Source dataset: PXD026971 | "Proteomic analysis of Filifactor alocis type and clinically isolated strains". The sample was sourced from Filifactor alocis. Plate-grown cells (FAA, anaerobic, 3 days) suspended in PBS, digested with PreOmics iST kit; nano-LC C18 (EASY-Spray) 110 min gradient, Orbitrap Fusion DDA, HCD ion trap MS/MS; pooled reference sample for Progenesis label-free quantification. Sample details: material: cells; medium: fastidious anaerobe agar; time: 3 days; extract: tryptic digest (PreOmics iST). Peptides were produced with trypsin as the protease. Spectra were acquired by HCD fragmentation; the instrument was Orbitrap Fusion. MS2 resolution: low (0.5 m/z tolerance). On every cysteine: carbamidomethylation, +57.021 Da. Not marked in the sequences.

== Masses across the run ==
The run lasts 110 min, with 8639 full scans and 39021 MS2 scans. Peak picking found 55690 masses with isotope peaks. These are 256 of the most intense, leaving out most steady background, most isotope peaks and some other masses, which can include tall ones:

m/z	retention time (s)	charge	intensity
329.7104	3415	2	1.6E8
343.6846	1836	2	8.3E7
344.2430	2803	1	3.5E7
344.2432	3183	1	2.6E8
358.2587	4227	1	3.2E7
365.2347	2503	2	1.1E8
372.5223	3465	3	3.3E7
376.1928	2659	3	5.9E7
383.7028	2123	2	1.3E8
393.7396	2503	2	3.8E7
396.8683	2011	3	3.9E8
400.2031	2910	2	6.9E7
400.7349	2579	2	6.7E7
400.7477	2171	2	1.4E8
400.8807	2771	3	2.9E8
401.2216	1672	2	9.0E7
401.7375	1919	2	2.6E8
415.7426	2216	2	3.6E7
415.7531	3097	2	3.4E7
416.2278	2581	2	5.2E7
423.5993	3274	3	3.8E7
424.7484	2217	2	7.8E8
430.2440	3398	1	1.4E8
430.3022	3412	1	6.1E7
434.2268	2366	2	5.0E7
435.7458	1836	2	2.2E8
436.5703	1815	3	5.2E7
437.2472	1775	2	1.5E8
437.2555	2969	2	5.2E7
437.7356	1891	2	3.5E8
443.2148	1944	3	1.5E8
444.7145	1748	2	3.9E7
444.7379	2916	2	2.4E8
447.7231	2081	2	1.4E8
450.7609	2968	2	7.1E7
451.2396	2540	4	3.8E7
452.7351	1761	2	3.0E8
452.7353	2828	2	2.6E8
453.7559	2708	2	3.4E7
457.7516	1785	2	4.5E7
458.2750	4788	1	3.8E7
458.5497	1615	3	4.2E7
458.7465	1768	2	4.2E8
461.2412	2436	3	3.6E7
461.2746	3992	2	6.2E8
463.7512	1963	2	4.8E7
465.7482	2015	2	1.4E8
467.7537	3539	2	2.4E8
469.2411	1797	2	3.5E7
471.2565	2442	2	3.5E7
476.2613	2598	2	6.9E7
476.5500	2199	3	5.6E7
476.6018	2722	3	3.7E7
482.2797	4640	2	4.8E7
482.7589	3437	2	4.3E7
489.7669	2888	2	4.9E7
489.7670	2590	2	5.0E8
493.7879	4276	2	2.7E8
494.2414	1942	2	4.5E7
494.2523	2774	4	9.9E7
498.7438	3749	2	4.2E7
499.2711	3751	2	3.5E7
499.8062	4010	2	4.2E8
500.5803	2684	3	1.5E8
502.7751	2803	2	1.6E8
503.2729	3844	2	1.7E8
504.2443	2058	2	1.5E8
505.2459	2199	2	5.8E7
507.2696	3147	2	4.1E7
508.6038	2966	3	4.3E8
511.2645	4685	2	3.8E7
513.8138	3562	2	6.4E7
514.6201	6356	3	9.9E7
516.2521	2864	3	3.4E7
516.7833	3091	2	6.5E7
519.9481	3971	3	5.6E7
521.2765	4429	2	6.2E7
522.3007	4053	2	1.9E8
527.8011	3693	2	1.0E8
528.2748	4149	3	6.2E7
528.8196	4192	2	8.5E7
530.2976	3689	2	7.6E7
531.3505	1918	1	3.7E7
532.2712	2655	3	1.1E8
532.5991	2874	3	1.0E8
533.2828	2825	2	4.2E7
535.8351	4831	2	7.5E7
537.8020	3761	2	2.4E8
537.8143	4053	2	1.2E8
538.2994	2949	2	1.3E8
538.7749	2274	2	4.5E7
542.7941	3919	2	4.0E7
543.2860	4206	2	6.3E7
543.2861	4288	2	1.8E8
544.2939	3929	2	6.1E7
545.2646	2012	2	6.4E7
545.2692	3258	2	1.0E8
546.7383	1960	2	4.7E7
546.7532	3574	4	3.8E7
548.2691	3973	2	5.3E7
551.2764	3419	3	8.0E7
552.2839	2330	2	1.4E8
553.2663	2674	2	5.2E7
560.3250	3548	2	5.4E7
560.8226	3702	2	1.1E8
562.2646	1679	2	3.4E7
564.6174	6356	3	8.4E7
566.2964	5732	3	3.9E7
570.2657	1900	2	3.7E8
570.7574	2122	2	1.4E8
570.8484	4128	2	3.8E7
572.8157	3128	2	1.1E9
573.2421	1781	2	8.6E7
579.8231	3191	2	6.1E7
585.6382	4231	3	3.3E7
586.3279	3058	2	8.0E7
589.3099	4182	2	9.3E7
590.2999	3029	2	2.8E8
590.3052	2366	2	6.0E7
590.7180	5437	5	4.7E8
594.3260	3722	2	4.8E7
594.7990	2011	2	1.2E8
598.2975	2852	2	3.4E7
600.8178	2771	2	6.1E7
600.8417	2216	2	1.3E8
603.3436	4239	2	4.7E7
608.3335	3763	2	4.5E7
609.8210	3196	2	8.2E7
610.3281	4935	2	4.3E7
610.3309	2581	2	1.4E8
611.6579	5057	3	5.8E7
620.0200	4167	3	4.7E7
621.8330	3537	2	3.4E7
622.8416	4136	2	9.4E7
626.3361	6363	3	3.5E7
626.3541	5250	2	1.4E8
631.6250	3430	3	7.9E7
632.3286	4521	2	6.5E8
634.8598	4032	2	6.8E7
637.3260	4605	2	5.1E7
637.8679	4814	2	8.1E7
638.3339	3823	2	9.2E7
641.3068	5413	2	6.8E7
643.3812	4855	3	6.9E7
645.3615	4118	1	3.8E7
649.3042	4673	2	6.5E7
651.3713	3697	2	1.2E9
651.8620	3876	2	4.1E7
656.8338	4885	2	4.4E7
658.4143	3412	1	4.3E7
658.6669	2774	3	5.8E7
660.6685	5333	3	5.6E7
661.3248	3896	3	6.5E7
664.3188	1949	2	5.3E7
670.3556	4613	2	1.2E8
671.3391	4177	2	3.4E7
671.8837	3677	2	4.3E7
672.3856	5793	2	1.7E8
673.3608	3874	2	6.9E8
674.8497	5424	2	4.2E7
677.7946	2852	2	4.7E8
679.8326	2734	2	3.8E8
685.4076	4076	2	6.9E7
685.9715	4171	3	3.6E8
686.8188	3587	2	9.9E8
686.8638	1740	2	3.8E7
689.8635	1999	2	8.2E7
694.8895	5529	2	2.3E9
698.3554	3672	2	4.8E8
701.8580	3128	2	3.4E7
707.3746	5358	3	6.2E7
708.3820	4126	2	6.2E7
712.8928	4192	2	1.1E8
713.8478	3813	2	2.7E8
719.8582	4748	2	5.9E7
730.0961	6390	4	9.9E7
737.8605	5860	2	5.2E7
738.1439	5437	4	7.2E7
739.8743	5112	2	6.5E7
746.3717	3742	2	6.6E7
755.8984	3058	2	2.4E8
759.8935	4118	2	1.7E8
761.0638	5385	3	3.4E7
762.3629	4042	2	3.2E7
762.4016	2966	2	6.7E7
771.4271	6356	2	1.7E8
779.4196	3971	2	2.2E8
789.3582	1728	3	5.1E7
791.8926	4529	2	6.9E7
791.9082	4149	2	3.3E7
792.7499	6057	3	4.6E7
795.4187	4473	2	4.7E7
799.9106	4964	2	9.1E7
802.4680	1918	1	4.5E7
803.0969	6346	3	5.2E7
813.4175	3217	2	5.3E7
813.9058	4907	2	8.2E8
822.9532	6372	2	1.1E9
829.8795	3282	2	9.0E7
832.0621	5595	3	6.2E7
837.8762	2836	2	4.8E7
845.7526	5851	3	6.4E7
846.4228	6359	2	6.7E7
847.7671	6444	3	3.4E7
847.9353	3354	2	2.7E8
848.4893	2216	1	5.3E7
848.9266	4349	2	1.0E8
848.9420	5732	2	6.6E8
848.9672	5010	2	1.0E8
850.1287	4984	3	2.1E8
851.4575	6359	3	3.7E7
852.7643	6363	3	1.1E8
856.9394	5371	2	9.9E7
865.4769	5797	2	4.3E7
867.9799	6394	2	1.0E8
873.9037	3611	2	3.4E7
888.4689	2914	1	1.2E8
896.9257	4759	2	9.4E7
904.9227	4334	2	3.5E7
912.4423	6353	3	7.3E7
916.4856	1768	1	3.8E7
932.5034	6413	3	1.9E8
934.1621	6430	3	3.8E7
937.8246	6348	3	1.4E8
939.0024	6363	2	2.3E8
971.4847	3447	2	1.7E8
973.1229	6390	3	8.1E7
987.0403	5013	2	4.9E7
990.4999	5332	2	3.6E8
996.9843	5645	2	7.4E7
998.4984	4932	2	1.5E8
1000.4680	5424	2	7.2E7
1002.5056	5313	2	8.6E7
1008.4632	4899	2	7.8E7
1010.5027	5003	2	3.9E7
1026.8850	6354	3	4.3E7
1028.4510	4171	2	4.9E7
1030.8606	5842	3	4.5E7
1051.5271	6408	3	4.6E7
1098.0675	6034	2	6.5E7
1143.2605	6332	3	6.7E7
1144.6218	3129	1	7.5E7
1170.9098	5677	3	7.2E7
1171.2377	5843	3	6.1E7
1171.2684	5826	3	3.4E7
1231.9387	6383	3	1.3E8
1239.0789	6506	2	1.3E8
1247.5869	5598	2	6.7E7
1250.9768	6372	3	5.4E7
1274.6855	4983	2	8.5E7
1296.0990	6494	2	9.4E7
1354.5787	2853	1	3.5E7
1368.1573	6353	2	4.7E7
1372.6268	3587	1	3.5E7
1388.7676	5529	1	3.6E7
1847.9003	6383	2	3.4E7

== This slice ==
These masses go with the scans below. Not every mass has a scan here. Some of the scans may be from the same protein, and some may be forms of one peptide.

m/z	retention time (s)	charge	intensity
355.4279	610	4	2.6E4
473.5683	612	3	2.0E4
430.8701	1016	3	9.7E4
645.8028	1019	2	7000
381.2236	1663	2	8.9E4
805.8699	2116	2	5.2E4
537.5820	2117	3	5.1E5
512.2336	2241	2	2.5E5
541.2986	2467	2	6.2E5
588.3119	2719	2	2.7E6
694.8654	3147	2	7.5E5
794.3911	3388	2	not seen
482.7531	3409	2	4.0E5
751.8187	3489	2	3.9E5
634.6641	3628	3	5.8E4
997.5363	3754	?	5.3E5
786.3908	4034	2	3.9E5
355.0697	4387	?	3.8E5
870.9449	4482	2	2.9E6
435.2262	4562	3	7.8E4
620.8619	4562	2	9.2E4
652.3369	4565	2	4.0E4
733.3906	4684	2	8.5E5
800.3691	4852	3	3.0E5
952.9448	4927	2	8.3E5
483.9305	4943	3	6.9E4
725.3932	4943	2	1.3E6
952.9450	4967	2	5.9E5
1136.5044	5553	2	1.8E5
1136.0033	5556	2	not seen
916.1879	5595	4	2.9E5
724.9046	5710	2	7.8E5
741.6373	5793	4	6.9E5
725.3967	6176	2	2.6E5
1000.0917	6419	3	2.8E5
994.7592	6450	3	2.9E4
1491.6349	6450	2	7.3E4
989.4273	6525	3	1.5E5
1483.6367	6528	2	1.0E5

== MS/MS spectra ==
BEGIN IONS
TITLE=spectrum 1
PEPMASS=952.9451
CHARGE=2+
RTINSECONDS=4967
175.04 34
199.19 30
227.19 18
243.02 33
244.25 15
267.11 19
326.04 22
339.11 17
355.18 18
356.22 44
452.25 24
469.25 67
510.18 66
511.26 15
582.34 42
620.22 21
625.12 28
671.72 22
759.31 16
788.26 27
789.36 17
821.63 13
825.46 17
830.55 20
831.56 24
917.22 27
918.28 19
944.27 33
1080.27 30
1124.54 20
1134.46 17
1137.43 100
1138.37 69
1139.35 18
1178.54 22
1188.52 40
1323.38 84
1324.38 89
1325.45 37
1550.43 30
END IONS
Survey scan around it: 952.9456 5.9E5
Ion assignments: 175.04 y(1); 510.18 y(4); 625.12 y(5); 788.26 y(6); 917.22 y(7); 1080.27 y(8); 1137.43 y(9); 1323.38 y(10); 1550.43 y(12); 227.19 b(2); 355.18 b(3); 469.25 b(4); 582.34 b(5); 825.46 b(7); 452.25 b(4)-17; 199.19 a(2); 944.27 precursor-18^2+; 511.26 y(4) M+1; 789.36 y(6) M+1; 918.28 y(7) M+1; 1138.37 y(9) M+1
Rank 1: IIQNIWGYEYDGYDR
Confidence: confident, 99%

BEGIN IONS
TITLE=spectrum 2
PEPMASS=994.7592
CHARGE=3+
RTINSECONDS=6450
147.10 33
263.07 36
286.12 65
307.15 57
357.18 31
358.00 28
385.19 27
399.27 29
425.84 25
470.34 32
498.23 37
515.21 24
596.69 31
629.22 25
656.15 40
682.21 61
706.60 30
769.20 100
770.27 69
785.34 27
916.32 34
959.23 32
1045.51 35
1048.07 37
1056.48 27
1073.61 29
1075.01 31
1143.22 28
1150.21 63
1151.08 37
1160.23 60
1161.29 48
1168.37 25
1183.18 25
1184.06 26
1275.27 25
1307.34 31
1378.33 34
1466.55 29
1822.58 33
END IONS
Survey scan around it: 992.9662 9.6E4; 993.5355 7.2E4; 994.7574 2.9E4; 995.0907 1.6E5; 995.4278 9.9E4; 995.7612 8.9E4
Ion assignments: 147.10 y(1); 307.15 y(2); 682.21 y(5); 769.20 y(6); 916.32 y(7); 1045.51 y(8); 1160.23 y(9); 1307.34 y(10); 1378.33 y(11); 1822.58 y(15); 286.12 b(3); 498.23 b(5); 656.15 b(7); 1275.27 b(12); 1143.22 y(9)-17; 385.19 b(4) or y(6)^2+; 1161.29 y(9) M+1
Rank 1: VADVLSALEDFDIESAM(+15.99)DEFSMEDCK
Confidence: confident, 99%

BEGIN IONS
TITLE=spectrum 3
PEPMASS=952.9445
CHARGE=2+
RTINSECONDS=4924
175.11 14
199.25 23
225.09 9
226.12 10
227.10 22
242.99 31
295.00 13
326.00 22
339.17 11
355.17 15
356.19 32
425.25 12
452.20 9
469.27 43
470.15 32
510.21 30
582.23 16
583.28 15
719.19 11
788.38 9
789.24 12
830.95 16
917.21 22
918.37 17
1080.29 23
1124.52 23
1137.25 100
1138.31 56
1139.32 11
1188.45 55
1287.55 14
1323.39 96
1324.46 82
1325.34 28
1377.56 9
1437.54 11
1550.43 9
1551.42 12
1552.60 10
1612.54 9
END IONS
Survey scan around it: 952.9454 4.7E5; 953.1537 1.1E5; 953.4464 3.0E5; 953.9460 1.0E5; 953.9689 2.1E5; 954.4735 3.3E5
Same precursor as scan 1. The peaks in common include scan 1's y(1), y(4), y(6), y(7), y(8), y(9), y(10) and y(12).
Ion assignments: 175.11 y(1); 510.21 y(4); 788.38 y(6); 917.21 y(7); 1080.29 y(8); 1137.25 y(9); 1323.39 y(10); 719.19 y(11)^2+; 1550.43 y(12); 227.10 b(2); 355.17 b(3); 469.27 b(4); 582.23 b(5); 830.95 y(13)-18^2+; 452.20 b(4)-17; 1377.56 b(11)-18; 918.37 y(7) M+1; 1138.31 y(9) M+1; 1324.46 y(10) M+1
Rank 1: IIQNIWGYEYDGYDR
Confidence: confident, 99%

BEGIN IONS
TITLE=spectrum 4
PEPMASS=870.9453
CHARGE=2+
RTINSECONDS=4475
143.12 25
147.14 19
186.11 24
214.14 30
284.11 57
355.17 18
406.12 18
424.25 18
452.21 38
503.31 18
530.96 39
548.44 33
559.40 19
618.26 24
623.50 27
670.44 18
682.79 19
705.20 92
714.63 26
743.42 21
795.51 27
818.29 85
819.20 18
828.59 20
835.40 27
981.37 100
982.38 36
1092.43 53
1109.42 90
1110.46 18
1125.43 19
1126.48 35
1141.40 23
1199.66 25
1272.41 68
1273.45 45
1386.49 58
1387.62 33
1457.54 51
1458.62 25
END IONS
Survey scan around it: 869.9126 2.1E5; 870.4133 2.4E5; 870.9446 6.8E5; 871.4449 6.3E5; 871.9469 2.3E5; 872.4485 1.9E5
Ion assignments: 147.14 y(1); 503.31 y(4); 618.26 y(5); 705.20 y(6); 818.29 y(7); 981.37 y(8); 1109.42 y(9); 1272.41 y(10); 1386.49 y(11); 1457.54 y(12); 284.11 b(3); 355.17 b(4); 1092.43 y(9)-17; 452.21 b(5)-17; 143.12 a(2); 819.20 y(7) M+1; 982.38 y(8) M+1; 1110.46 y(9) M+1; 1273.45 y(10) M+1; 1387.62 y(11) M+1; 1458.62 y(12) M+1
Rank 1: GLIANYQYLSDENLK
Confidence: confident, 99%

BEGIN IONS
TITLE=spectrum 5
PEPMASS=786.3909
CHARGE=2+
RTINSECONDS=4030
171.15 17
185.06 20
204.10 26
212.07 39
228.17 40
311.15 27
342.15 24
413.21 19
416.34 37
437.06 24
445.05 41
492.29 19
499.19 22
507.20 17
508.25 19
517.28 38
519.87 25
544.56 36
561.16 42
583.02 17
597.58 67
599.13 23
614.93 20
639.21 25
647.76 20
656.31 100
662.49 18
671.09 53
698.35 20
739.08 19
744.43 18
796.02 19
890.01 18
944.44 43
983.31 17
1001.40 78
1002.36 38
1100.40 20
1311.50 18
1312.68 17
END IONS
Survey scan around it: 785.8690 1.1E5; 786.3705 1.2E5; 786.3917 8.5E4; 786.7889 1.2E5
Ion assignments: 204.10 y(2); 416.34 y(4); 517.28 y(5); 744.43 y(7); 944.44 y(9); 1001.40 y(10); 1100.40 y(11); 1311.50 y(13); 656.31 y(13)^2+; 499.19 y(5)-18; 492.29 y(10)-18^2+; 698.35 b(7)-17; 1002.36 y(10) M+1; 1312.68 y(13) M+1
Rank 1: EMPNVGSIVQTPDGK
Confidence: confident, 99%

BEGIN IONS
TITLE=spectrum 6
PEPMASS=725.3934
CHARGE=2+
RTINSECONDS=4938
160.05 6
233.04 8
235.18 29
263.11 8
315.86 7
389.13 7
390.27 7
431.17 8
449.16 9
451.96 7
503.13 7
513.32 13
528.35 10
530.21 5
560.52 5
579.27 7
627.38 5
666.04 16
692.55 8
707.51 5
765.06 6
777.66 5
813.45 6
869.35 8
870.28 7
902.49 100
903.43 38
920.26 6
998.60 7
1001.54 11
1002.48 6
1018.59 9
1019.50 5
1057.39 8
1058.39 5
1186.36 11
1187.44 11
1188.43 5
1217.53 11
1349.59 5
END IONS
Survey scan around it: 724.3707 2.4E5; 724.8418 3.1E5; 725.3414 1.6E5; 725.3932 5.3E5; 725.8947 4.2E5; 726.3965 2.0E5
Ion assignments: 579.27 y(5); 692.55 y(6); 902.49 y(8); 451.96 y(8)^2+; 1001.54 y(9); 1217.53 y(11); 233.04 b(2); 449.16 b(4); 1018.59 b(9); 431.17 b(4)-18; 530.21 b(5)-18; 627.38 b(6)-18; 903.43 y(8) M+1; 1002.48 y(9) M+1; 1019.50 b(9) M+1
Rank 1: MTSEVPIIFVSAR
Confidence: confident, 99%

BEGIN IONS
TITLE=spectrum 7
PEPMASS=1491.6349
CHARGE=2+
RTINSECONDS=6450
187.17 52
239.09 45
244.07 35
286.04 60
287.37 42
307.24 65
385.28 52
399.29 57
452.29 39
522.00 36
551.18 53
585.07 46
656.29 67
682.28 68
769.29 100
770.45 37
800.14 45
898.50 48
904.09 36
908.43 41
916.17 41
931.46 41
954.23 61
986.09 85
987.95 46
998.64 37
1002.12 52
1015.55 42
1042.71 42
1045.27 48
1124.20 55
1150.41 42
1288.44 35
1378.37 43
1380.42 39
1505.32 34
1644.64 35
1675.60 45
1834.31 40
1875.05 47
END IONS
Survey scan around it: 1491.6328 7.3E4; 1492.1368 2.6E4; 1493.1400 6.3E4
The same neutral mass as scan 2, in a different charge state and at about the same time. Recurring here: scan 2's b(3), b(7), y(2), y(5), y(7), y(8) and y(11).
Ion assignments: 307.24 y(2); 551.18 y(4); 682.28 y(5); 916.17 y(7); 1045.27 y(8); 1378.37 y(11); 1042.71 y(17)^2+; 286.04 b(3); 385.28 b(4); 585.07 b(6); 656.29 b(7); 898.50 b(9); 1675.60 b(16); 769.29 y(6) or b(8)
Rank 1: VADVLSALEDFDIESAM(+15.99)DEFSMEDCK
Confidence: confident, 99%

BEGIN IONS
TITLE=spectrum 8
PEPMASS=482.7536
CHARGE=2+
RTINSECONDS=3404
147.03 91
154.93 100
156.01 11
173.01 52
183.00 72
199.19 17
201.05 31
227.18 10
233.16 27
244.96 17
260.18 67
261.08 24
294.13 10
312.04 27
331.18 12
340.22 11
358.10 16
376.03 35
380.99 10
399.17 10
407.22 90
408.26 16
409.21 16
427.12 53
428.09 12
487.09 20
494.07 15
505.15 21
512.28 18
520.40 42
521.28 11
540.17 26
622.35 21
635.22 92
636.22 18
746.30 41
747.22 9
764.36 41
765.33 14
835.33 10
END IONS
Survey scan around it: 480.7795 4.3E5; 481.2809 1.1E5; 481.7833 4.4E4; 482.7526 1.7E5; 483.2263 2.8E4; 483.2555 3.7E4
Ion assignments: 147.03 y(1); 260.18 y(2); 407.22 y(3); 520.40 y(4); 635.22 y(5); 764.36 y(6); 835.33 y(7); 201.05 b(2); 183.00 b(2)-18; 312.04 b(3)-18; 427.12 b(4)-18; 540.17 b(5)-18; 173.01 a(2); 408.26 y(3) M+1; 428.09 b(4)-18 M+1; 521.28 y(4) M+1; 636.22 y(5) M+1; 765.33 y(6) M+1
Rank 1: EAEDIFIK
Confidence: confident, 99%

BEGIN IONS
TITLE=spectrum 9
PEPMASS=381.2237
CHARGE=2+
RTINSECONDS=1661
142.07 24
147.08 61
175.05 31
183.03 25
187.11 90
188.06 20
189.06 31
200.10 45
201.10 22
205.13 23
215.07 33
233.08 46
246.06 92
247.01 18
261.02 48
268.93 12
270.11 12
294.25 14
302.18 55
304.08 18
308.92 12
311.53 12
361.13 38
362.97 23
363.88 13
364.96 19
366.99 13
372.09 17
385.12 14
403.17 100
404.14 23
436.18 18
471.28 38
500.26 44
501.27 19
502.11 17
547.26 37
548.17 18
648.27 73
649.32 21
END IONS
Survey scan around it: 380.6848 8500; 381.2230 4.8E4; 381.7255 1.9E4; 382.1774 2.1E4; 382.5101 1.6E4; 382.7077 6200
Ion assignments: 147.08 y(1); 246.06 y(2); 361.13 y(3); 547.26 y(5); 648.27 y(6); 215.07 b(2); 302.18 b(3); 187.11 a(2); 372.09 precursor-18^2+; 548.17 y(5) M+1; 649.32 y(6) M+1
Rank 1: ITSVDVK
Confidence: confident, 99%

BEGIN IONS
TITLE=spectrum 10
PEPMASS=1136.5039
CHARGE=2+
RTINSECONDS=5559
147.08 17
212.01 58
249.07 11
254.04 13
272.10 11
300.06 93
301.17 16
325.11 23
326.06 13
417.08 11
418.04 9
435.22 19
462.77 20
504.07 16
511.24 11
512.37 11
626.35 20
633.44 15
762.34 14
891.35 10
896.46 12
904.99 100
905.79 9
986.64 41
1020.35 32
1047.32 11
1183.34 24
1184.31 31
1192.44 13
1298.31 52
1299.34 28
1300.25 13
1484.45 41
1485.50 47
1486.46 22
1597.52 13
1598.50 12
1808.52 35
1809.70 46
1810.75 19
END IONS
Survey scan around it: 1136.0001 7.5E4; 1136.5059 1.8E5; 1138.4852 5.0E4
Ion assignments: 147.08 y(1); 504.07 y(4); 633.44 y(5); 762.34 y(6); 891.35 y(7); 1020.35 y(8); 1183.34 y(9); 1298.31 y(10); 1484.45 y(11); 1597.52 y(12); 1808.52 y(14); 904.99 y(14)^2+; 986.64 y(15)^2+; 300.06 b(3); 272.10 a(3); 435.22 a(4); 1299.34 y(10) M+1; 1485.50 y(11) M+1; 1598.50 y(12) M+1; 1809.70 y(14) M+1
Rank 1: ADLYPNIWDYEEEEDEIK selected as M+1
Confidence: confident, 98%

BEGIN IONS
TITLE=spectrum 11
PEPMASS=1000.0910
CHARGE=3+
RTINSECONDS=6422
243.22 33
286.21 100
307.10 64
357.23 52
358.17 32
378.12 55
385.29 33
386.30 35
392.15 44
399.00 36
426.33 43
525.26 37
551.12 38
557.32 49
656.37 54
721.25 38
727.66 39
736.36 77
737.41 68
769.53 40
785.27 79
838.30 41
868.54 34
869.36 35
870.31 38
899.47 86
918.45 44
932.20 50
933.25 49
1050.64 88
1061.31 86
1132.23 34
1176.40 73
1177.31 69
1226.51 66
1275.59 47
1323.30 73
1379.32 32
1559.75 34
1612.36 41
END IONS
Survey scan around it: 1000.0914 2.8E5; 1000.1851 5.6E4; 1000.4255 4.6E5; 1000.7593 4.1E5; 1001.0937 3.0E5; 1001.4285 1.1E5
Against scan 2, this peptide measures about 16.00 Da heavier. Shared peaks include scan 2's b(3), b(7), b(12) and y(2). Shifted by that mass: that scan's y(6) to 785.27, y(7) to 932.20, y(8) to 1061.31, y(9) to 1176.40, y(10) to 1323.30.
Ion assignments: 307.10 y(2); 551.12 y(4); 785.27 y(6); 932.20 y(7); 1061.31 y(8); 1176.40 y(9); 1323.30 y(10); 1050.64 y(17)^2+; 286.21 b(3); 385.29 b(4); 656.37 b(7); 769.53 b(8); 1275.59 b(12); 838.30 b(16)^2+; 1177.31 y(9) M+1
Rank 1: VADVLSALEDFDIESAM(+15.99)DEFSM(+15.99)EDCK
Confidence: confident, 99%

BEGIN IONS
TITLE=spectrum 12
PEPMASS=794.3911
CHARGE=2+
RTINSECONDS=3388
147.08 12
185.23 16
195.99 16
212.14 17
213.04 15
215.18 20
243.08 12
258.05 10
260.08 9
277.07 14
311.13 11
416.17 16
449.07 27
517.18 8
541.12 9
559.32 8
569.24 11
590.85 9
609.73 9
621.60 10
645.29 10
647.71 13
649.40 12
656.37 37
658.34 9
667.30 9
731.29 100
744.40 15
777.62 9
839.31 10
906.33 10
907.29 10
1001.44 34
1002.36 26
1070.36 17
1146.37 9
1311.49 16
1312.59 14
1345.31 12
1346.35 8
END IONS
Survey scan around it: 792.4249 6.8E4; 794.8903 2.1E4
Against scan 5, the neutral mass is about 16.00 Da heavier. Shared peaks include that scan's y(4), y(5), y(7), y(10) and y(13)^2+.
Ion assignments: 147.08 y(1); 416.17 y(4); 517.18 y(5); 645.29 y(6); 744.40 y(7); 1001.44 y(10); 656.37 y(13)^2+; 277.07 b(2); 731.29 b(7); 260.08 b(2)-17; 569.24 b(5)-18; 559.32 a(5); 1002.36 y(10) M+1
Rank 1: EM(+15.99)PNVGSIVQTPDGK
Confidence: confident, 99%

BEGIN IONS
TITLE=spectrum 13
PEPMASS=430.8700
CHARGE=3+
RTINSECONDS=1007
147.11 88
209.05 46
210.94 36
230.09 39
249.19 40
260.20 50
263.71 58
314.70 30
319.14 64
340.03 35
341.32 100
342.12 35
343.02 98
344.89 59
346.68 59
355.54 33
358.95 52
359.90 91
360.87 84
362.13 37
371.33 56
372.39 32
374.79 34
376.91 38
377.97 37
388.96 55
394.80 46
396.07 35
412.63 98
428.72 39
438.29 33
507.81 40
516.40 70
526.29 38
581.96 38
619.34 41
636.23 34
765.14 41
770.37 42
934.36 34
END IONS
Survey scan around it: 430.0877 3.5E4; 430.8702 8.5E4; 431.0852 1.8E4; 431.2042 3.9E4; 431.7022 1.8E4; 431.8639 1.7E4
Ion assignments: 147.11 y(1); 260.20 y(2); 526.29 y(4); 770.37 y(6); 581.96 y(9)^2+; 636.23 b(5); 516.40 b(8)^2+
Rank 1: KNDYDEHELK
Confidence: confident, 99%

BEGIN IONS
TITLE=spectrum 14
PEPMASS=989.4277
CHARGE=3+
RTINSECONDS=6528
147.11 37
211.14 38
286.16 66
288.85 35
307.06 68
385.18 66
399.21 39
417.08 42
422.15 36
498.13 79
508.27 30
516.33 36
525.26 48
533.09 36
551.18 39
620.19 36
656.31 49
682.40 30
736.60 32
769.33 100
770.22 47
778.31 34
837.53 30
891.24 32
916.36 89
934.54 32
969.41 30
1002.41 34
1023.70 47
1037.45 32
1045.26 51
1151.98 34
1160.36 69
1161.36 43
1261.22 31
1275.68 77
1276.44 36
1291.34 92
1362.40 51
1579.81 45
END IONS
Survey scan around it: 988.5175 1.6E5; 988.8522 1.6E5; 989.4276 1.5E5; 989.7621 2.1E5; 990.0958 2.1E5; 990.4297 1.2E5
Relative to scan 7, the neutral mass is about 15.99 Da lighter. Recurring here: scan 7's b(3), b(4), b(7), y(2), y(4), y(5), y(7) and y(8). Shifted by that mass: scan 7's y(11) to 1362.40.
Ion assignments: 147.11 y(1); 307.06 y(2); 422.15 y(3); 551.18 y(4); 682.40 y(5); 916.36 y(7); 1045.26 y(8); 1160.36 y(9); 1291.34 y(10); 1362.40 y(11); 286.16 b(3); 385.18 b(4); 498.13 b(5); 656.31 b(7); 1275.68 b(12); 837.53 y(14)-18^2+; 769.33 y(6) or b(8); 1161.36 y(9) M+1
Rank 1: VADVLSALEDFDIESAMDEFSMEDCK
Confidence: confident, 99%

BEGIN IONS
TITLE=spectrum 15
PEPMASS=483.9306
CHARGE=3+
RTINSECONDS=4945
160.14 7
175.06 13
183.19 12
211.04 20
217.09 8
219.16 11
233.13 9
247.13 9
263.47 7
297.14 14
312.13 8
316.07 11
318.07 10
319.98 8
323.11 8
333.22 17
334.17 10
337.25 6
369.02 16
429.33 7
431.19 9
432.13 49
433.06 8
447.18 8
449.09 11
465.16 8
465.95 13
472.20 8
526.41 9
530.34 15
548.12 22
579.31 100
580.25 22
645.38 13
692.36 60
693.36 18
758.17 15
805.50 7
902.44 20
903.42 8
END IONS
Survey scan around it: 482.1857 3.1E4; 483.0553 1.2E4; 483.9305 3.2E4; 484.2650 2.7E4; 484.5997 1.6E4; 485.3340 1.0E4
Same neutral mass as scan 6, in a different charge state and at about the same time. Shared peaks include scan 6's b(2), b(4), y(5), y(6) and y(8).
Ion assignments: 175.06 y(1); 333.22 y(3); 432.13 y(4); 579.31 y(5); 692.36 y(6); 805.50 y(7); 902.44 y(8); 233.13 b(2); 319.98 b(3); 449.09 b(4); 548.12 b(5); 645.38 b(6); 323.11 b(6)^2+; 758.17 b(7); 316.07 y(3)-17; 431.19 b(4)-18; 433.06 y(4) M+1; 580.25 y(5) M+1; 693.36 y(6) M+1; 903.42 y(8) M+1
Rank 1: MTSEVPIIFVSAR
Confidence: confident, 99%

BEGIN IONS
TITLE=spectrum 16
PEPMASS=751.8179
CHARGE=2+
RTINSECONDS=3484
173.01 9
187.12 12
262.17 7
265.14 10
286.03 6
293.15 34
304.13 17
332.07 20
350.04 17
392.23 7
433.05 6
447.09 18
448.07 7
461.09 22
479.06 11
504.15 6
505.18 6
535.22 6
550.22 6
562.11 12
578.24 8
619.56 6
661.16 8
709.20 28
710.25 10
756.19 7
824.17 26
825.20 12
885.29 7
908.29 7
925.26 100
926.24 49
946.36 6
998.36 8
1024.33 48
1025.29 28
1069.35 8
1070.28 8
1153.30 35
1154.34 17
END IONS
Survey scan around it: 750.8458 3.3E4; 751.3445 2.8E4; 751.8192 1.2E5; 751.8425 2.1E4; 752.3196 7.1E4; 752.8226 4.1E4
Ion assignments: 262.17 y(2); 447.09 y(4); 562.11 y(5); 709.20 y(6); 824.17 y(7); 925.26 y(8); 1024.33 y(9); 1153.30 y(10); 187.12 b(2); 350.04 b(3); 479.06 b(4); 578.24 b(5); 908.29 y(8)-17; 332.07 b(3)-18; 461.09 b(4)-18; 661.16 b(6)-18; 550.22 a(5); 448.07 y(4) M+1; 710.25 y(6) M+1; 825.20 y(7) M+1; 926.24 y(8) M+1; 1025.29 y(9) M+1; 1154.34 y(10) M+1
Rank 1: EGYEVTDFDNADK
Confidence: confident, 99%

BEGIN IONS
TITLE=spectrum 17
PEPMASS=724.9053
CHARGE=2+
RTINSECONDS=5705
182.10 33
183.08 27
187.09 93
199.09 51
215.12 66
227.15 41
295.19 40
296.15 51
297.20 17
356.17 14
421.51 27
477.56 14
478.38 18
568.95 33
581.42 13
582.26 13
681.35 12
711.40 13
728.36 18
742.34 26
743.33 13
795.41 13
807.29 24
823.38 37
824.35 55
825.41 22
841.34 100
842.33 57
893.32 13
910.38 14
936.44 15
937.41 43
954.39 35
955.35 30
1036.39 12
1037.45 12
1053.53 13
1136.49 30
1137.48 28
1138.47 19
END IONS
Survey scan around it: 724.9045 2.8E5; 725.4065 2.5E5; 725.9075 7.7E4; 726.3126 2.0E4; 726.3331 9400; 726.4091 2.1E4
Ion assignments: 182.10 y(1); 295.19 y(2); 227.15 b(2); 356.17 b(3); 742.34 b(7); 841.34 b(8); 954.39 b(9); 1053.53 b(10); 823.38 b(8)-18; 824.35 b(8)-17; 936.44 b(9)-18; 199.09 a(2); 743.33 b(7) M+1; 825.41 b(8)-17 M+1; 842.33 b(8) M+1
Rank 1: ILETNGNVLVTIY
Confidence: confident, 99%

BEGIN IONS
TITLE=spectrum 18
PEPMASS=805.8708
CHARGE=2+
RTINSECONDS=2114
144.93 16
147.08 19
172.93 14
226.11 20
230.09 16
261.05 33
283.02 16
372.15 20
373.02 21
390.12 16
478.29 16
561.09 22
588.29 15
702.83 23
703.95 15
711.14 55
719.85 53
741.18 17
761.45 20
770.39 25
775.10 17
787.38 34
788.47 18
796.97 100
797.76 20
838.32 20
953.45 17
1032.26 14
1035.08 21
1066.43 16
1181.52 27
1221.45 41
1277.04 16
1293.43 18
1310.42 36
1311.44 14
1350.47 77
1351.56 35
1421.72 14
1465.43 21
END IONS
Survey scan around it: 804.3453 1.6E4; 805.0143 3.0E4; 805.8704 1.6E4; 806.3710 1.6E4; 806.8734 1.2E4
Ion assignments: 147.08 y(1); 261.05 y(2); 390.12 y(3); 838.32 y(6); 953.45 y(7); 1066.43 y(8); 1181.52 y(9); 1310.42 y(10); 719.85 y(11)^2+; 770.39 y(12)^2+; 172.93 b(2); 1221.45 b(10); 1350.47 b(11); 372.15 y(3)-18; 373.02 y(3)-17; 1293.43 y(10)-17; 761.45 y(12)-18^2+; 283.02 b(3)-18; 144.93 a(2); 796.97 precursor-18^2+; 1311.44 y(10) M+1; 1351.56 b(11) M+1
Rank 1: ATQEDLDRYEENK
Confidence: confident, 99%

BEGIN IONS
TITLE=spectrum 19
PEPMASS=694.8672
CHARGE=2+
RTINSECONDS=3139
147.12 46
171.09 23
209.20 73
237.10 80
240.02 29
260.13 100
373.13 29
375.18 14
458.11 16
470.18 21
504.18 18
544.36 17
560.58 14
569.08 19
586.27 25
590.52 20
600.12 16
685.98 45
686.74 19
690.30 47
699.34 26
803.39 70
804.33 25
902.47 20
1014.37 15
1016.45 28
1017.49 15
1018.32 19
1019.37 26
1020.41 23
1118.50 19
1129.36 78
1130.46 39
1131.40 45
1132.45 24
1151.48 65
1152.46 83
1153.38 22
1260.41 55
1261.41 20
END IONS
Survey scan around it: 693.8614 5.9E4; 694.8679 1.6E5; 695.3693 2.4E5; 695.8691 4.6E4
Ion assignments: 147.12 y(1); 260.13 y(2); 375.18 y(3); 504.18 y(4); 690.30 y(6); 803.39 y(7); 902.47 y(8); 1016.45 y(9); 1131.40 y(10); 1260.41 y(11); 373.13 b(3); 586.27 b(5); 699.34 b(6); 1014.37 b(9); 1129.36 b(10); 240.02 b(2)-18; 470.18 b(4)-17; 569.08 b(5)-17; 685.98 precursor-18^2+; 804.33 y(7) M+1; 1017.49 y(9) M+1; 1130.46 b(10) M+1; 1132.45 y(10) M+1; 1261.41 y(11) M+1
Rank 1: KEDNVLSVEDLK
Confidence: confident, 99%

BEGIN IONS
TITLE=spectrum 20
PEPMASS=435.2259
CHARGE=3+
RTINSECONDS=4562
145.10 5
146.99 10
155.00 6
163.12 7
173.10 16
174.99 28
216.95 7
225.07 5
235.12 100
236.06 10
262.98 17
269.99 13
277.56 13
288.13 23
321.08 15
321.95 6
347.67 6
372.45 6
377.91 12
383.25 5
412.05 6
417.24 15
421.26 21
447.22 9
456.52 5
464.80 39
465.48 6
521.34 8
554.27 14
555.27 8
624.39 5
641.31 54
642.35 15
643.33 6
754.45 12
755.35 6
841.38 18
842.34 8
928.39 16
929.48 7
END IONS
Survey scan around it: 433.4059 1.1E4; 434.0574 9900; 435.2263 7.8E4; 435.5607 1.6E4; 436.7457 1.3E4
Ion assignments: 174.99 y(1); 288.13 y(2); 417.24 y(3); 554.27 y(4); 277.56 y(4)^2+; 641.31 y(5); 321.08 y(5)^2+; 754.45 y(6); 377.91 y(6)^2+; 841.38 y(7); 421.26 y(7)^2+; 928.39 y(8); 464.80 y(8)^2+; 521.34 y(9)^2+; 262.98 b(2); 235.12 a(2); 642.35 y(5) M+1; 755.35 y(6) M+1; 842.34 y(7) M+1; 929.48 y(8) M+1
Rank 1: DFISSISHELR
Confidence: confident, 99%

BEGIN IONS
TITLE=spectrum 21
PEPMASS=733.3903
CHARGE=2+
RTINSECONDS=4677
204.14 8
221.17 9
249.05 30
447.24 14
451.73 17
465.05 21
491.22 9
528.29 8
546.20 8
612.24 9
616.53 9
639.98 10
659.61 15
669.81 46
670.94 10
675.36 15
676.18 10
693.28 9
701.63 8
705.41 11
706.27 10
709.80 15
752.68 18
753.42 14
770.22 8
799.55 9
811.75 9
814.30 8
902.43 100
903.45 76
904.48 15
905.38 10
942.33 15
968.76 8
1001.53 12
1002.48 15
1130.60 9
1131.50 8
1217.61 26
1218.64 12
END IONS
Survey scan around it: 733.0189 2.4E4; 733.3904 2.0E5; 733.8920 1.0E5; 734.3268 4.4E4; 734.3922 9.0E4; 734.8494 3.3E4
Against scan 6, this peptide measures about 15.99 Da heavier. Recurring here: that scan's y(8), y(8)^2+, y(9) and y(11). Moved by the same mass: that scan's b(2) to 249.05, b(4) to 465.05.
Ion assignments: 902.43 y(8); 451.73 y(8)^2+; 1001.53 y(9); 1130.60 y(10); 1217.61 y(11); 249.05 b(2); 465.05 b(4); 675.36 y(6)-17; 546.20 b(5)-18; 221.17 a(2); 1218.64 y(11) M+1
Rank 1: M(+15.99)TSEVPIIFVSAR
Confidence: probable, 90%

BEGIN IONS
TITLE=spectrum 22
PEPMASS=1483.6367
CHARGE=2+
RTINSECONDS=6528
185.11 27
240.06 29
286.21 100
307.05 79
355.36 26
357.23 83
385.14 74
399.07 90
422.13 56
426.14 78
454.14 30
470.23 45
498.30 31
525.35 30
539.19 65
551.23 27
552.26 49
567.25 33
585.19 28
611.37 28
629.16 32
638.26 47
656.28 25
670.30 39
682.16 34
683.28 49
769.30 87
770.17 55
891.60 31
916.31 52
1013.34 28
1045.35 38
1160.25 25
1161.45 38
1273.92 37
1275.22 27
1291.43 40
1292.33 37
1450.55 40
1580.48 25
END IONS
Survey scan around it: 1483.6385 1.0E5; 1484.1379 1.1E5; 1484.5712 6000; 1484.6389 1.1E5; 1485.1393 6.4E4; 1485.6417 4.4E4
Same neutral mass as scan 14, at another charge and at about the same time. Recurring here: scan 14's y(2), y(3), y(4), y(5), y(7), y(8), y(9) and y(10).
Ion assignments: 307.05 y(2); 422.13 y(3); 551.23 y(4); 682.16 y(5); 769.30 y(6); 916.31 y(7); 1045.35 y(8); 1160.25 y(9); 1291.43 y(10); 286.21 b(3); 385.14 b(4); 498.30 b(5); 585.19 b(6); 656.28 b(7); 1013.34 b(10); 567.25 b(6)-18; 638.26 b(7)-18; 470.23 a(5); 770.17 y(6) M+1; 1292.33 y(10) M+1
Rank 1: VADVLSALEDFDIESAMDEFSMEDCK
Confidence: confident, 99%

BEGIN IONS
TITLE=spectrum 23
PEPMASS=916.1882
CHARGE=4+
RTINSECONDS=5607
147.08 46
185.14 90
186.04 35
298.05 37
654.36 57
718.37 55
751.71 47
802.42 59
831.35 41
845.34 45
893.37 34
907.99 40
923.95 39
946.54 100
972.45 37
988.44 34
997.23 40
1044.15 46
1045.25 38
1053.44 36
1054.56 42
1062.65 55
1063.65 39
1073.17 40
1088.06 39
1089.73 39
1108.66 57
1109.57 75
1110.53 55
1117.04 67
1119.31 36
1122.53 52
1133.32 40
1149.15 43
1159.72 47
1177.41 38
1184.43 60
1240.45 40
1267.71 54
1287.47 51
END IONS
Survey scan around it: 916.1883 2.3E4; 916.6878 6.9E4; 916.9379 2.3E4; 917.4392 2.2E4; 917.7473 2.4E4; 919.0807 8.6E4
Ion assignments: nothing assigned
Rank 1: no confident match

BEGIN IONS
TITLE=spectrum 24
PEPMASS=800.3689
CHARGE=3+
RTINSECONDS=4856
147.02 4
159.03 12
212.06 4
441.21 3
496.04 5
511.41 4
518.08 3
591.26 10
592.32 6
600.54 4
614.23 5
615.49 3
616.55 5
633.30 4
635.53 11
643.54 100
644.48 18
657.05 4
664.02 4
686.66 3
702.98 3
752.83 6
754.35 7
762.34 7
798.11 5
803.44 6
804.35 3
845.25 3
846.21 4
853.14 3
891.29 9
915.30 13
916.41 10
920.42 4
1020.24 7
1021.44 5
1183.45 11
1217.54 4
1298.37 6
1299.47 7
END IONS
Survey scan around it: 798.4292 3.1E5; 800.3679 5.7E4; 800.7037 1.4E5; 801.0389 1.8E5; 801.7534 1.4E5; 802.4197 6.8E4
Ion assignments: 147.02 y(1); 633.30 y(5); 762.34 y(6); 891.29 y(7); 1020.24 y(8); 1183.45 y(9); 1298.37 y(10); 591.26 b(5); 915.30 b(8); 159.03 W immonium; 916.41 b(8) M+1
Rank 1: KADLYPNIWDYEEEEDEIK
Confidence: confident, 99%

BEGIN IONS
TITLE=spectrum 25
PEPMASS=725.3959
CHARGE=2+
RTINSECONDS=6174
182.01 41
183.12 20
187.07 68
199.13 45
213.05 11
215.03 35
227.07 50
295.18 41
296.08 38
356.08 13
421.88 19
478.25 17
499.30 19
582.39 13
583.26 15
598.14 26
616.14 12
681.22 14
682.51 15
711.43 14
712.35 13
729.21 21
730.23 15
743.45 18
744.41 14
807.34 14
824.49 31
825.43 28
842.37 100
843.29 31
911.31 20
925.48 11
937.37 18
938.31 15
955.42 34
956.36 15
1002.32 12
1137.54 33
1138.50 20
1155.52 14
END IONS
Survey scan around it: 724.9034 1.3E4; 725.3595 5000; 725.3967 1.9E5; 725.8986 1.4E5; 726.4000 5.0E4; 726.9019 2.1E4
Against scan 17, the neutral mass is about 0.98 Da heavier. Recurring here: that scan's b(2), b(3), y(1) and y(2).
Ion assignments: 182.01 y(1); 295.18 y(2); 227.07 b(2); 356.08 b(3); 743.45 b(7); 842.37 b(8); 955.42 b(9); 1155.52 b(11); 478.25 y(4)-17; 937.37 b(9)-18; 1137.54 b(11)-18; 199.13 a(2); 843.29 b(8) M+1; 956.36 b(9) M+1; 1138.50 b(11)-18 M+1
Rank 1: ILETN(+0.98)GNVLVTIY
Confidence: probable, 85%
Lower-ranked matches: ILETNGN(+0.98)VLVTIY - unlikely, 15%

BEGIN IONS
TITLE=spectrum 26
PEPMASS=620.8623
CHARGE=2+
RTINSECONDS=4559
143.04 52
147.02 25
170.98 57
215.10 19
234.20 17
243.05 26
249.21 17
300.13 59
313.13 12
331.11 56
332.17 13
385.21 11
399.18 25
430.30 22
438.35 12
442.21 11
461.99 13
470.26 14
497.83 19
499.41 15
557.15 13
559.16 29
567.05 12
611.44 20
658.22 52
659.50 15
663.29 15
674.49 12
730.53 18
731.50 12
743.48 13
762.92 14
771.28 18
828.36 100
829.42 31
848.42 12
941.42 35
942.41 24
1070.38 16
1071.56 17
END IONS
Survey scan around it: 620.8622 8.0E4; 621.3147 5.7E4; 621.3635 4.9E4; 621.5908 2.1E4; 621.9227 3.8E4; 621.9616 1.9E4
Ion assignments: 147.02 y(1); 331.11 y(3); 430.30 y(4); 559.16 y(5); 658.22 y(6); 771.28 y(7); 828.36 y(8); 941.42 y(9); 1070.38 y(10); 170.98 b(2); 300.13 b(3); 470.26 b(5); 313.13 y(3)-18; 143.04 a(2); 385.21 a(4); 442.21 a(5); 829.42 y(8) M+1; 942.41 y(9) M+1
Rank 1: GIEIGIVEVPSK
Confidence: confident, 99%

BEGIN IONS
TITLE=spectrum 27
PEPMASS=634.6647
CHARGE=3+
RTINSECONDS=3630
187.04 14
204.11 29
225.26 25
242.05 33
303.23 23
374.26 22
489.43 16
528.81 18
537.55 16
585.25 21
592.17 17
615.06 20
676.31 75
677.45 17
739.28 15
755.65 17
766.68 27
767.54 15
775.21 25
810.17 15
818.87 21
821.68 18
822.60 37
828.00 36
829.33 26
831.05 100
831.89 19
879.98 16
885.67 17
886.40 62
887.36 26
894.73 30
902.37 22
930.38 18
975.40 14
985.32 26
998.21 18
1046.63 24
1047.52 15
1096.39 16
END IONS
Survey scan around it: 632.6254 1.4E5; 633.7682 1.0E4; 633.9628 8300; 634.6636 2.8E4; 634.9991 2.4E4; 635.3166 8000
Ion assignments: 204.11 y(2); 303.23 y(3); 676.31 y(6); 775.21 y(7); 975.40 y(9); 1046.63 y(10); 592.17 y(11)^2+; 766.68 y(14)^2+; 831.05 y(15)^2+; 894.73 y(16)^2+; 242.05 b(2); 187.04 y(2)-17; 677.45 y(6) M+1; 1047.52 y(10) M+1
Rank 1: IQEGYQHATVVPFEVGK
Confidence: confident, 99%

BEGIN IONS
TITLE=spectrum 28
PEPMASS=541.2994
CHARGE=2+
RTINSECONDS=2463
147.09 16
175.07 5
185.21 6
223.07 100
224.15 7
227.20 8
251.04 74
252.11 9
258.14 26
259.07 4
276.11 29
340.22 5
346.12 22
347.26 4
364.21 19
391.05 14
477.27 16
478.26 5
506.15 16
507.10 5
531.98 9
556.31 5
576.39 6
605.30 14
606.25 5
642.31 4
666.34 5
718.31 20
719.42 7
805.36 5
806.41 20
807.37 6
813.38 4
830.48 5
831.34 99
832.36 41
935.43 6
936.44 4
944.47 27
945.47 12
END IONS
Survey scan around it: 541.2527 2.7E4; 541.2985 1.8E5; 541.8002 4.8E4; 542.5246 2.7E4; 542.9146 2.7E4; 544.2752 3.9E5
Ion assignments: 147.09 y(1); 276.11 y(2); 391.05 y(3); 506.15 y(4); 605.30 y(5); 718.31 y(6); 831.34 y(7); 944.47 y(8); 251.04 b(2); 364.21 b(3); 477.27 b(4); 576.39 b(5); 806.41 b(7); 935.43 b(8); 258.14 y(2)-18; 813.38 y(7)-18; 223.07 a(2); 346.12 b(3)-18 or b(6)^2+; 478.26 b(4) M+1; 507.10 y(4) M+1; 606.25 y(5) M+1; 719.42 y(6) M+1; 807.37 b(7) M+1; 832.36 y(7) M+1; 936.44 b(8) M+1; 945.47 y(8) M+1
Rank 1: HILIVDDEK
Confidence: confident, 99%

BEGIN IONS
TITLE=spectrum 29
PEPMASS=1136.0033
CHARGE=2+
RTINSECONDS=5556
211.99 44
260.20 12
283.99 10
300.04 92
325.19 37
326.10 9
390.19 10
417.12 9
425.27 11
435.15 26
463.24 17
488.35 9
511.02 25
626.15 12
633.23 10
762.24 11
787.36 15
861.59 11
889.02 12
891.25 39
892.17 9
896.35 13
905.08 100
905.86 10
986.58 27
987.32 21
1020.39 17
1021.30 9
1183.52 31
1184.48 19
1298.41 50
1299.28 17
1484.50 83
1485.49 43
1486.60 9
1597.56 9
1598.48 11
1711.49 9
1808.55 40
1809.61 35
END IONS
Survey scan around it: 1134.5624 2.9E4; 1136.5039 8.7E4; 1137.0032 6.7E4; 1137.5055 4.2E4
Compared with scan 24, the neutral mass is about 128.09 Da lighter. Shared peaks include that scan's y(5), y(6), y(7), y(8), y(9) and y(10). Shifted by that mass: that scan's b(5) to 463.24 (b(4) here), b(8) to 787.36 (b(7) here).
Ion assignments: 260.20 y(2); 633.23 y(5); 762.24 y(6); 891.25 y(7); 1020.39 y(8); 1183.52 y(9); 1298.41 y(10); 1484.50 y(11); 1597.56 y(12); 1711.49 y(13); 1808.55 y(14); 905.08 y(14)^2+; 986.58 y(15)^2+; 300.04 b(3); 463.24 b(4); 787.36 b(7); 435.15 a(4); 892.17 y(7) M+1; 1021.30 y(8) M+1; 1184.48 y(9) M+1; 1299.28 y(10) M+1; 1485.49 y(11) M+1; 1598.48 y(12) M+1; 1809.61 y(14) M+1
Rank 1: ADLYPNIWDYEEEEDEIK
Confidence: confident, 99%

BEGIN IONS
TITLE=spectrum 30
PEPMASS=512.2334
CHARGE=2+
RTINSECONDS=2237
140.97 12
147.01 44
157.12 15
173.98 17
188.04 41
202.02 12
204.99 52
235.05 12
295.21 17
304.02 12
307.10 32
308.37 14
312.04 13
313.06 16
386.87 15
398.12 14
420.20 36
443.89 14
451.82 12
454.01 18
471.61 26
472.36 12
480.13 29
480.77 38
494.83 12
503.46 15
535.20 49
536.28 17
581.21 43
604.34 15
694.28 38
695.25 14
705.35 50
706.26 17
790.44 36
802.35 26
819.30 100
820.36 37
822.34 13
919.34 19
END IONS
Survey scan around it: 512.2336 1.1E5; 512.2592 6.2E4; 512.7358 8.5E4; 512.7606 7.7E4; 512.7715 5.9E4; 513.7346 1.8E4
Ion assignments: 147.01 y(1); 307.10 y(2); 420.20 y(3); 535.20 y(4); 705.35 y(6); 819.30 y(7); 204.99 b(2); 604.34 b(6); 802.35 y(7)-17; 503.46 precursor-18^2+; 536.28 y(4) M+1; 706.26 y(6) M+1; 820.36 y(7) M+1
Rank 1: GM(+15.99)NGLDLCK
Confidence: confident, 99%

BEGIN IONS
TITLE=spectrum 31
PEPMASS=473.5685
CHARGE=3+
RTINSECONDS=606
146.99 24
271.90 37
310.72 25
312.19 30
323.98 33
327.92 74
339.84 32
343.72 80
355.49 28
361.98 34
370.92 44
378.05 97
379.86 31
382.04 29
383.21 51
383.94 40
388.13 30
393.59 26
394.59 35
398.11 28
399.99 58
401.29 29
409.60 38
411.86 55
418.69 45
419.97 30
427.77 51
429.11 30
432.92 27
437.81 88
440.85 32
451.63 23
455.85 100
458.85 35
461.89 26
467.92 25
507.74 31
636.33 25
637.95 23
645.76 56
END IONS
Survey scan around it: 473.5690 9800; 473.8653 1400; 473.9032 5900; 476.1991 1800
Compared with scan 13, this peptide measures about 128.10 Da heavier. Shared peaks include scan 13's b(5) and y(1). Moved by the same mass, divided by the ion's charge: that scan's y(2) to 388.13 (y(3) here), y(9)^2+ to 645.76 (y(10)^2+ here).
Ion assignments: 146.99 y(1); 388.13 y(3); 327.92 y(5)^2+; 645.76 y(10)^2+; 636.33 b(5); 383.21 b(6)^2+; 451.63 b(7)^2+; 467.92 precursor-18^3+
Rank 1: KNDYDEHELKK
Confidence: confident, 99%

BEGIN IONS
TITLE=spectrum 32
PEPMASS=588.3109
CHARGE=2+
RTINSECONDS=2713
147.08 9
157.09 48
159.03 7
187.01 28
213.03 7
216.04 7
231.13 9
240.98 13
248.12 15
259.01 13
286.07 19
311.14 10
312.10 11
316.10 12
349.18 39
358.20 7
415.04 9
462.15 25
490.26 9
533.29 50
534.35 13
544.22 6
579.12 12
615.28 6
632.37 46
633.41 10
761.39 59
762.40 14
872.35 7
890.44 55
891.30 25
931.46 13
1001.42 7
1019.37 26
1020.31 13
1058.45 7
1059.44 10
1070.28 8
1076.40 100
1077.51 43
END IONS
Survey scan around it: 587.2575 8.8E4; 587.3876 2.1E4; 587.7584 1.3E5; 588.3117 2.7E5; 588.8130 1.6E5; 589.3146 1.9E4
Ion assignments: 147.08 y(1); 248.12 y(2); 349.18 y(3); 462.15 y(4); 533.29 y(5); 632.37 y(6); 761.39 y(7); 890.44 y(8); 1019.37 y(9); 1076.40 y(10); 157.09 b(2); 286.07 b(3); 415.04 b(4); 544.22 b(5); 231.13 y(2)-17; 872.35 y(8)-18; 1058.45 y(10)-18; 1059.44 y(10)-17; 579.12 precursor-18^2+; 534.35 y(5) M+1; 633.41 y(6) M+1; 762.40 y(7) M+1; 891.30 y(8) M+1; 1020.31 y(9) M+1; 1077.51 y(10) M+1
Rank 1: VGEEEVALTTK
Confidence: confident, 99%

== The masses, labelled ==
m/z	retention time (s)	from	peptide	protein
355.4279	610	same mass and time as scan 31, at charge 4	KNDYDEHELKK	PSP1 C-terminal domain protein (D6GSM7)
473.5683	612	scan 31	KNDYDEHELKK	PSP1 C-terminal domain protein (D6GSM7)
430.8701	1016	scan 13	KNDYDEHELK	PSP1 C-terminal domain protein (D6GSM7)
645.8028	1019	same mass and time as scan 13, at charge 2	KNDYDEHELK	PSP1 C-terminal domain protein (D6GSM7)
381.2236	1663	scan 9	ITSVDVK	histidine kinase (D6GS28)
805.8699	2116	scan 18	ATQEDLDRYEENK	PSP1 C-terminal domain protein (D6GSM7)
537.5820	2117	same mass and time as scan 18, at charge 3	ATQEDLDRYEENK	PSP1 C-terminal domain protein (D6GSM7)
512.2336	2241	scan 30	GM(+15.99)NGLDLCK	Stage 0 sporulation protein A homolog (D6GPS5)
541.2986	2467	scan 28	HILIVDDEK	Stage 0 sporulation protein A homolog (D6GPS5)
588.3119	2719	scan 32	VGEEEVALTTK	Stage 0 sporulation protein A homolog (D6GPS5)
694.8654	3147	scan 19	KEDNVLSVEDLK	Stage 0 sporulation protein A homolog (D6GPS5)
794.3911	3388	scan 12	EM(+15.99)PNVGSIVQTPDGK	PSP1 C-terminal domain protein (D6GSM7)
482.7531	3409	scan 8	EAEDIFIK	PSP1 C-terminal domain protein (D6GSM7)
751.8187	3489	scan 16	EGYEVTDFDNADK	Stage 0 sporulation protein A homolog (D6GPS5)
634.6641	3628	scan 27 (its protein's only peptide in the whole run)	IQEGYQHATVVPFEVGK	Formiminotransferase-cyclodeaminase (D6GU17) (rests on one peptide)
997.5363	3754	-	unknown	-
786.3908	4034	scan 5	EMPNVGSIVQTPDGK	PSP1 C-terminal domain protein (D6GSM7)
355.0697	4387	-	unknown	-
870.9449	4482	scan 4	GLIANYQYLSDENLK	DUF1877 domain-containing protein (D6GSS0)
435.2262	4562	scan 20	DFISSISHELR	histidine kinase (D6GS28)
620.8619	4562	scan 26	GIEIGIVEVPSK	PSP1 C-terminal domain protein (D6GSM7)
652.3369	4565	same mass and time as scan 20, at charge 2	DFISSISHELR	histidine kinase (D6GS28)
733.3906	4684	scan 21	M(+15.99)TSEVPIIFVSAR	Stage 0 sporulation protein A homolog (D6GPS5)
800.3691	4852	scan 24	KADLYPNIWDYEEEEDEIK	DUF1877 domain-containing protein (D6GSS0)
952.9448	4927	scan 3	IIQNIWGYEYDGYDR	Stage 0 sporulation protein A homolog (D6GPS5)
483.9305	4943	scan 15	MTSEVPIIFVSAR	Stage 0 sporulation protein A homolog (D6GPS5)
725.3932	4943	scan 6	MTSEVPIIFVSAR	Stage 0 sporulation protein A homolog (D6GPS5)
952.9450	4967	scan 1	IIQNIWGYEYDGYDR	Stage 0 sporulation protein A homolog (D6GPS5)
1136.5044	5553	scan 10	ADLYPNIWDYEEEEDEIK selected as M+1	DUF1877 domain-containing protein (D6GSS0)
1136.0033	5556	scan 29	ADLYPNIWDYEEEEDEIK	DUF1877 domain-containing protein (D6GSS0)
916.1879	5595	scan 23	unknown	-
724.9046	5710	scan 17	ILETNGNVLVTIY	DUF1877 domain-containing protein (D6GSS0)
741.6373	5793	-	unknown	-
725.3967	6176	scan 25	ILETN(+0.98)GNVLVTIY (site uncertain)	DUF1877 domain-containing protein (D6GSS0)
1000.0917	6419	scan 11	VADVLSALEDFDIESAM(+15.99)DEFSM(+15.99)EDCK	DUF1877 domain-containing protein (D6GSS0)
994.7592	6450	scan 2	VADVLSALEDFDIESAM(+15.99)DEFSMEDCK	DUF1877 domain-containing protein (D6GSS0)
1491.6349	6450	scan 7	VADVLSALEDFDIESAM(+15.99)DEFSMEDCK	DUF1877 domain-containing protein (D6GSS0)
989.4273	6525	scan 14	VADVLSALEDFDIESAMDEFSMEDCK	DUF1877 domain-containing protein (D6GSS0)
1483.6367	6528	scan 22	VADVLSALEDFDIESAMDEFSMEDCK	DUF1877 domain-containing protein (D6GSS0)

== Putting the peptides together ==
- Scans 1, 3, 6, 15, 16, 19, 21, 28, 30 and 32: 7 peptides of Stage 0 sporulation protein A homolog (HMPREF0389_00698, D6GPS5). These scans cover residues 3-11, 24-36, 57-65, 69-81, 126-137, 147-157 and 178-192 of its 228 residues.
- Scans 2, 4, 7, 10, 11, 14, 17, 22, 24, 25 and 29: 5 peptides of DUF1877 domain-containing protein (HMPREF0389_01157, D6GSS0). These scans cover residues 2-16, 95-139 and 156-168 of its 168 residues.
- Scans 5, 8, 12, 13, 18, 26 and 31: 6 peptides of PSP1 C-terminal domain protein (HMPREF0389_00585, D6GSM7). These scans cover residues 38-49, 67-79, 84-91, 218-232 and 279-289 of its 293 residues.
- Scans 9 and 20: 2 peptides of histidine kinase (HMPREF0389_00384, D6GS28). These scans cover residues 121-127 and 261-271 of its 479 residues.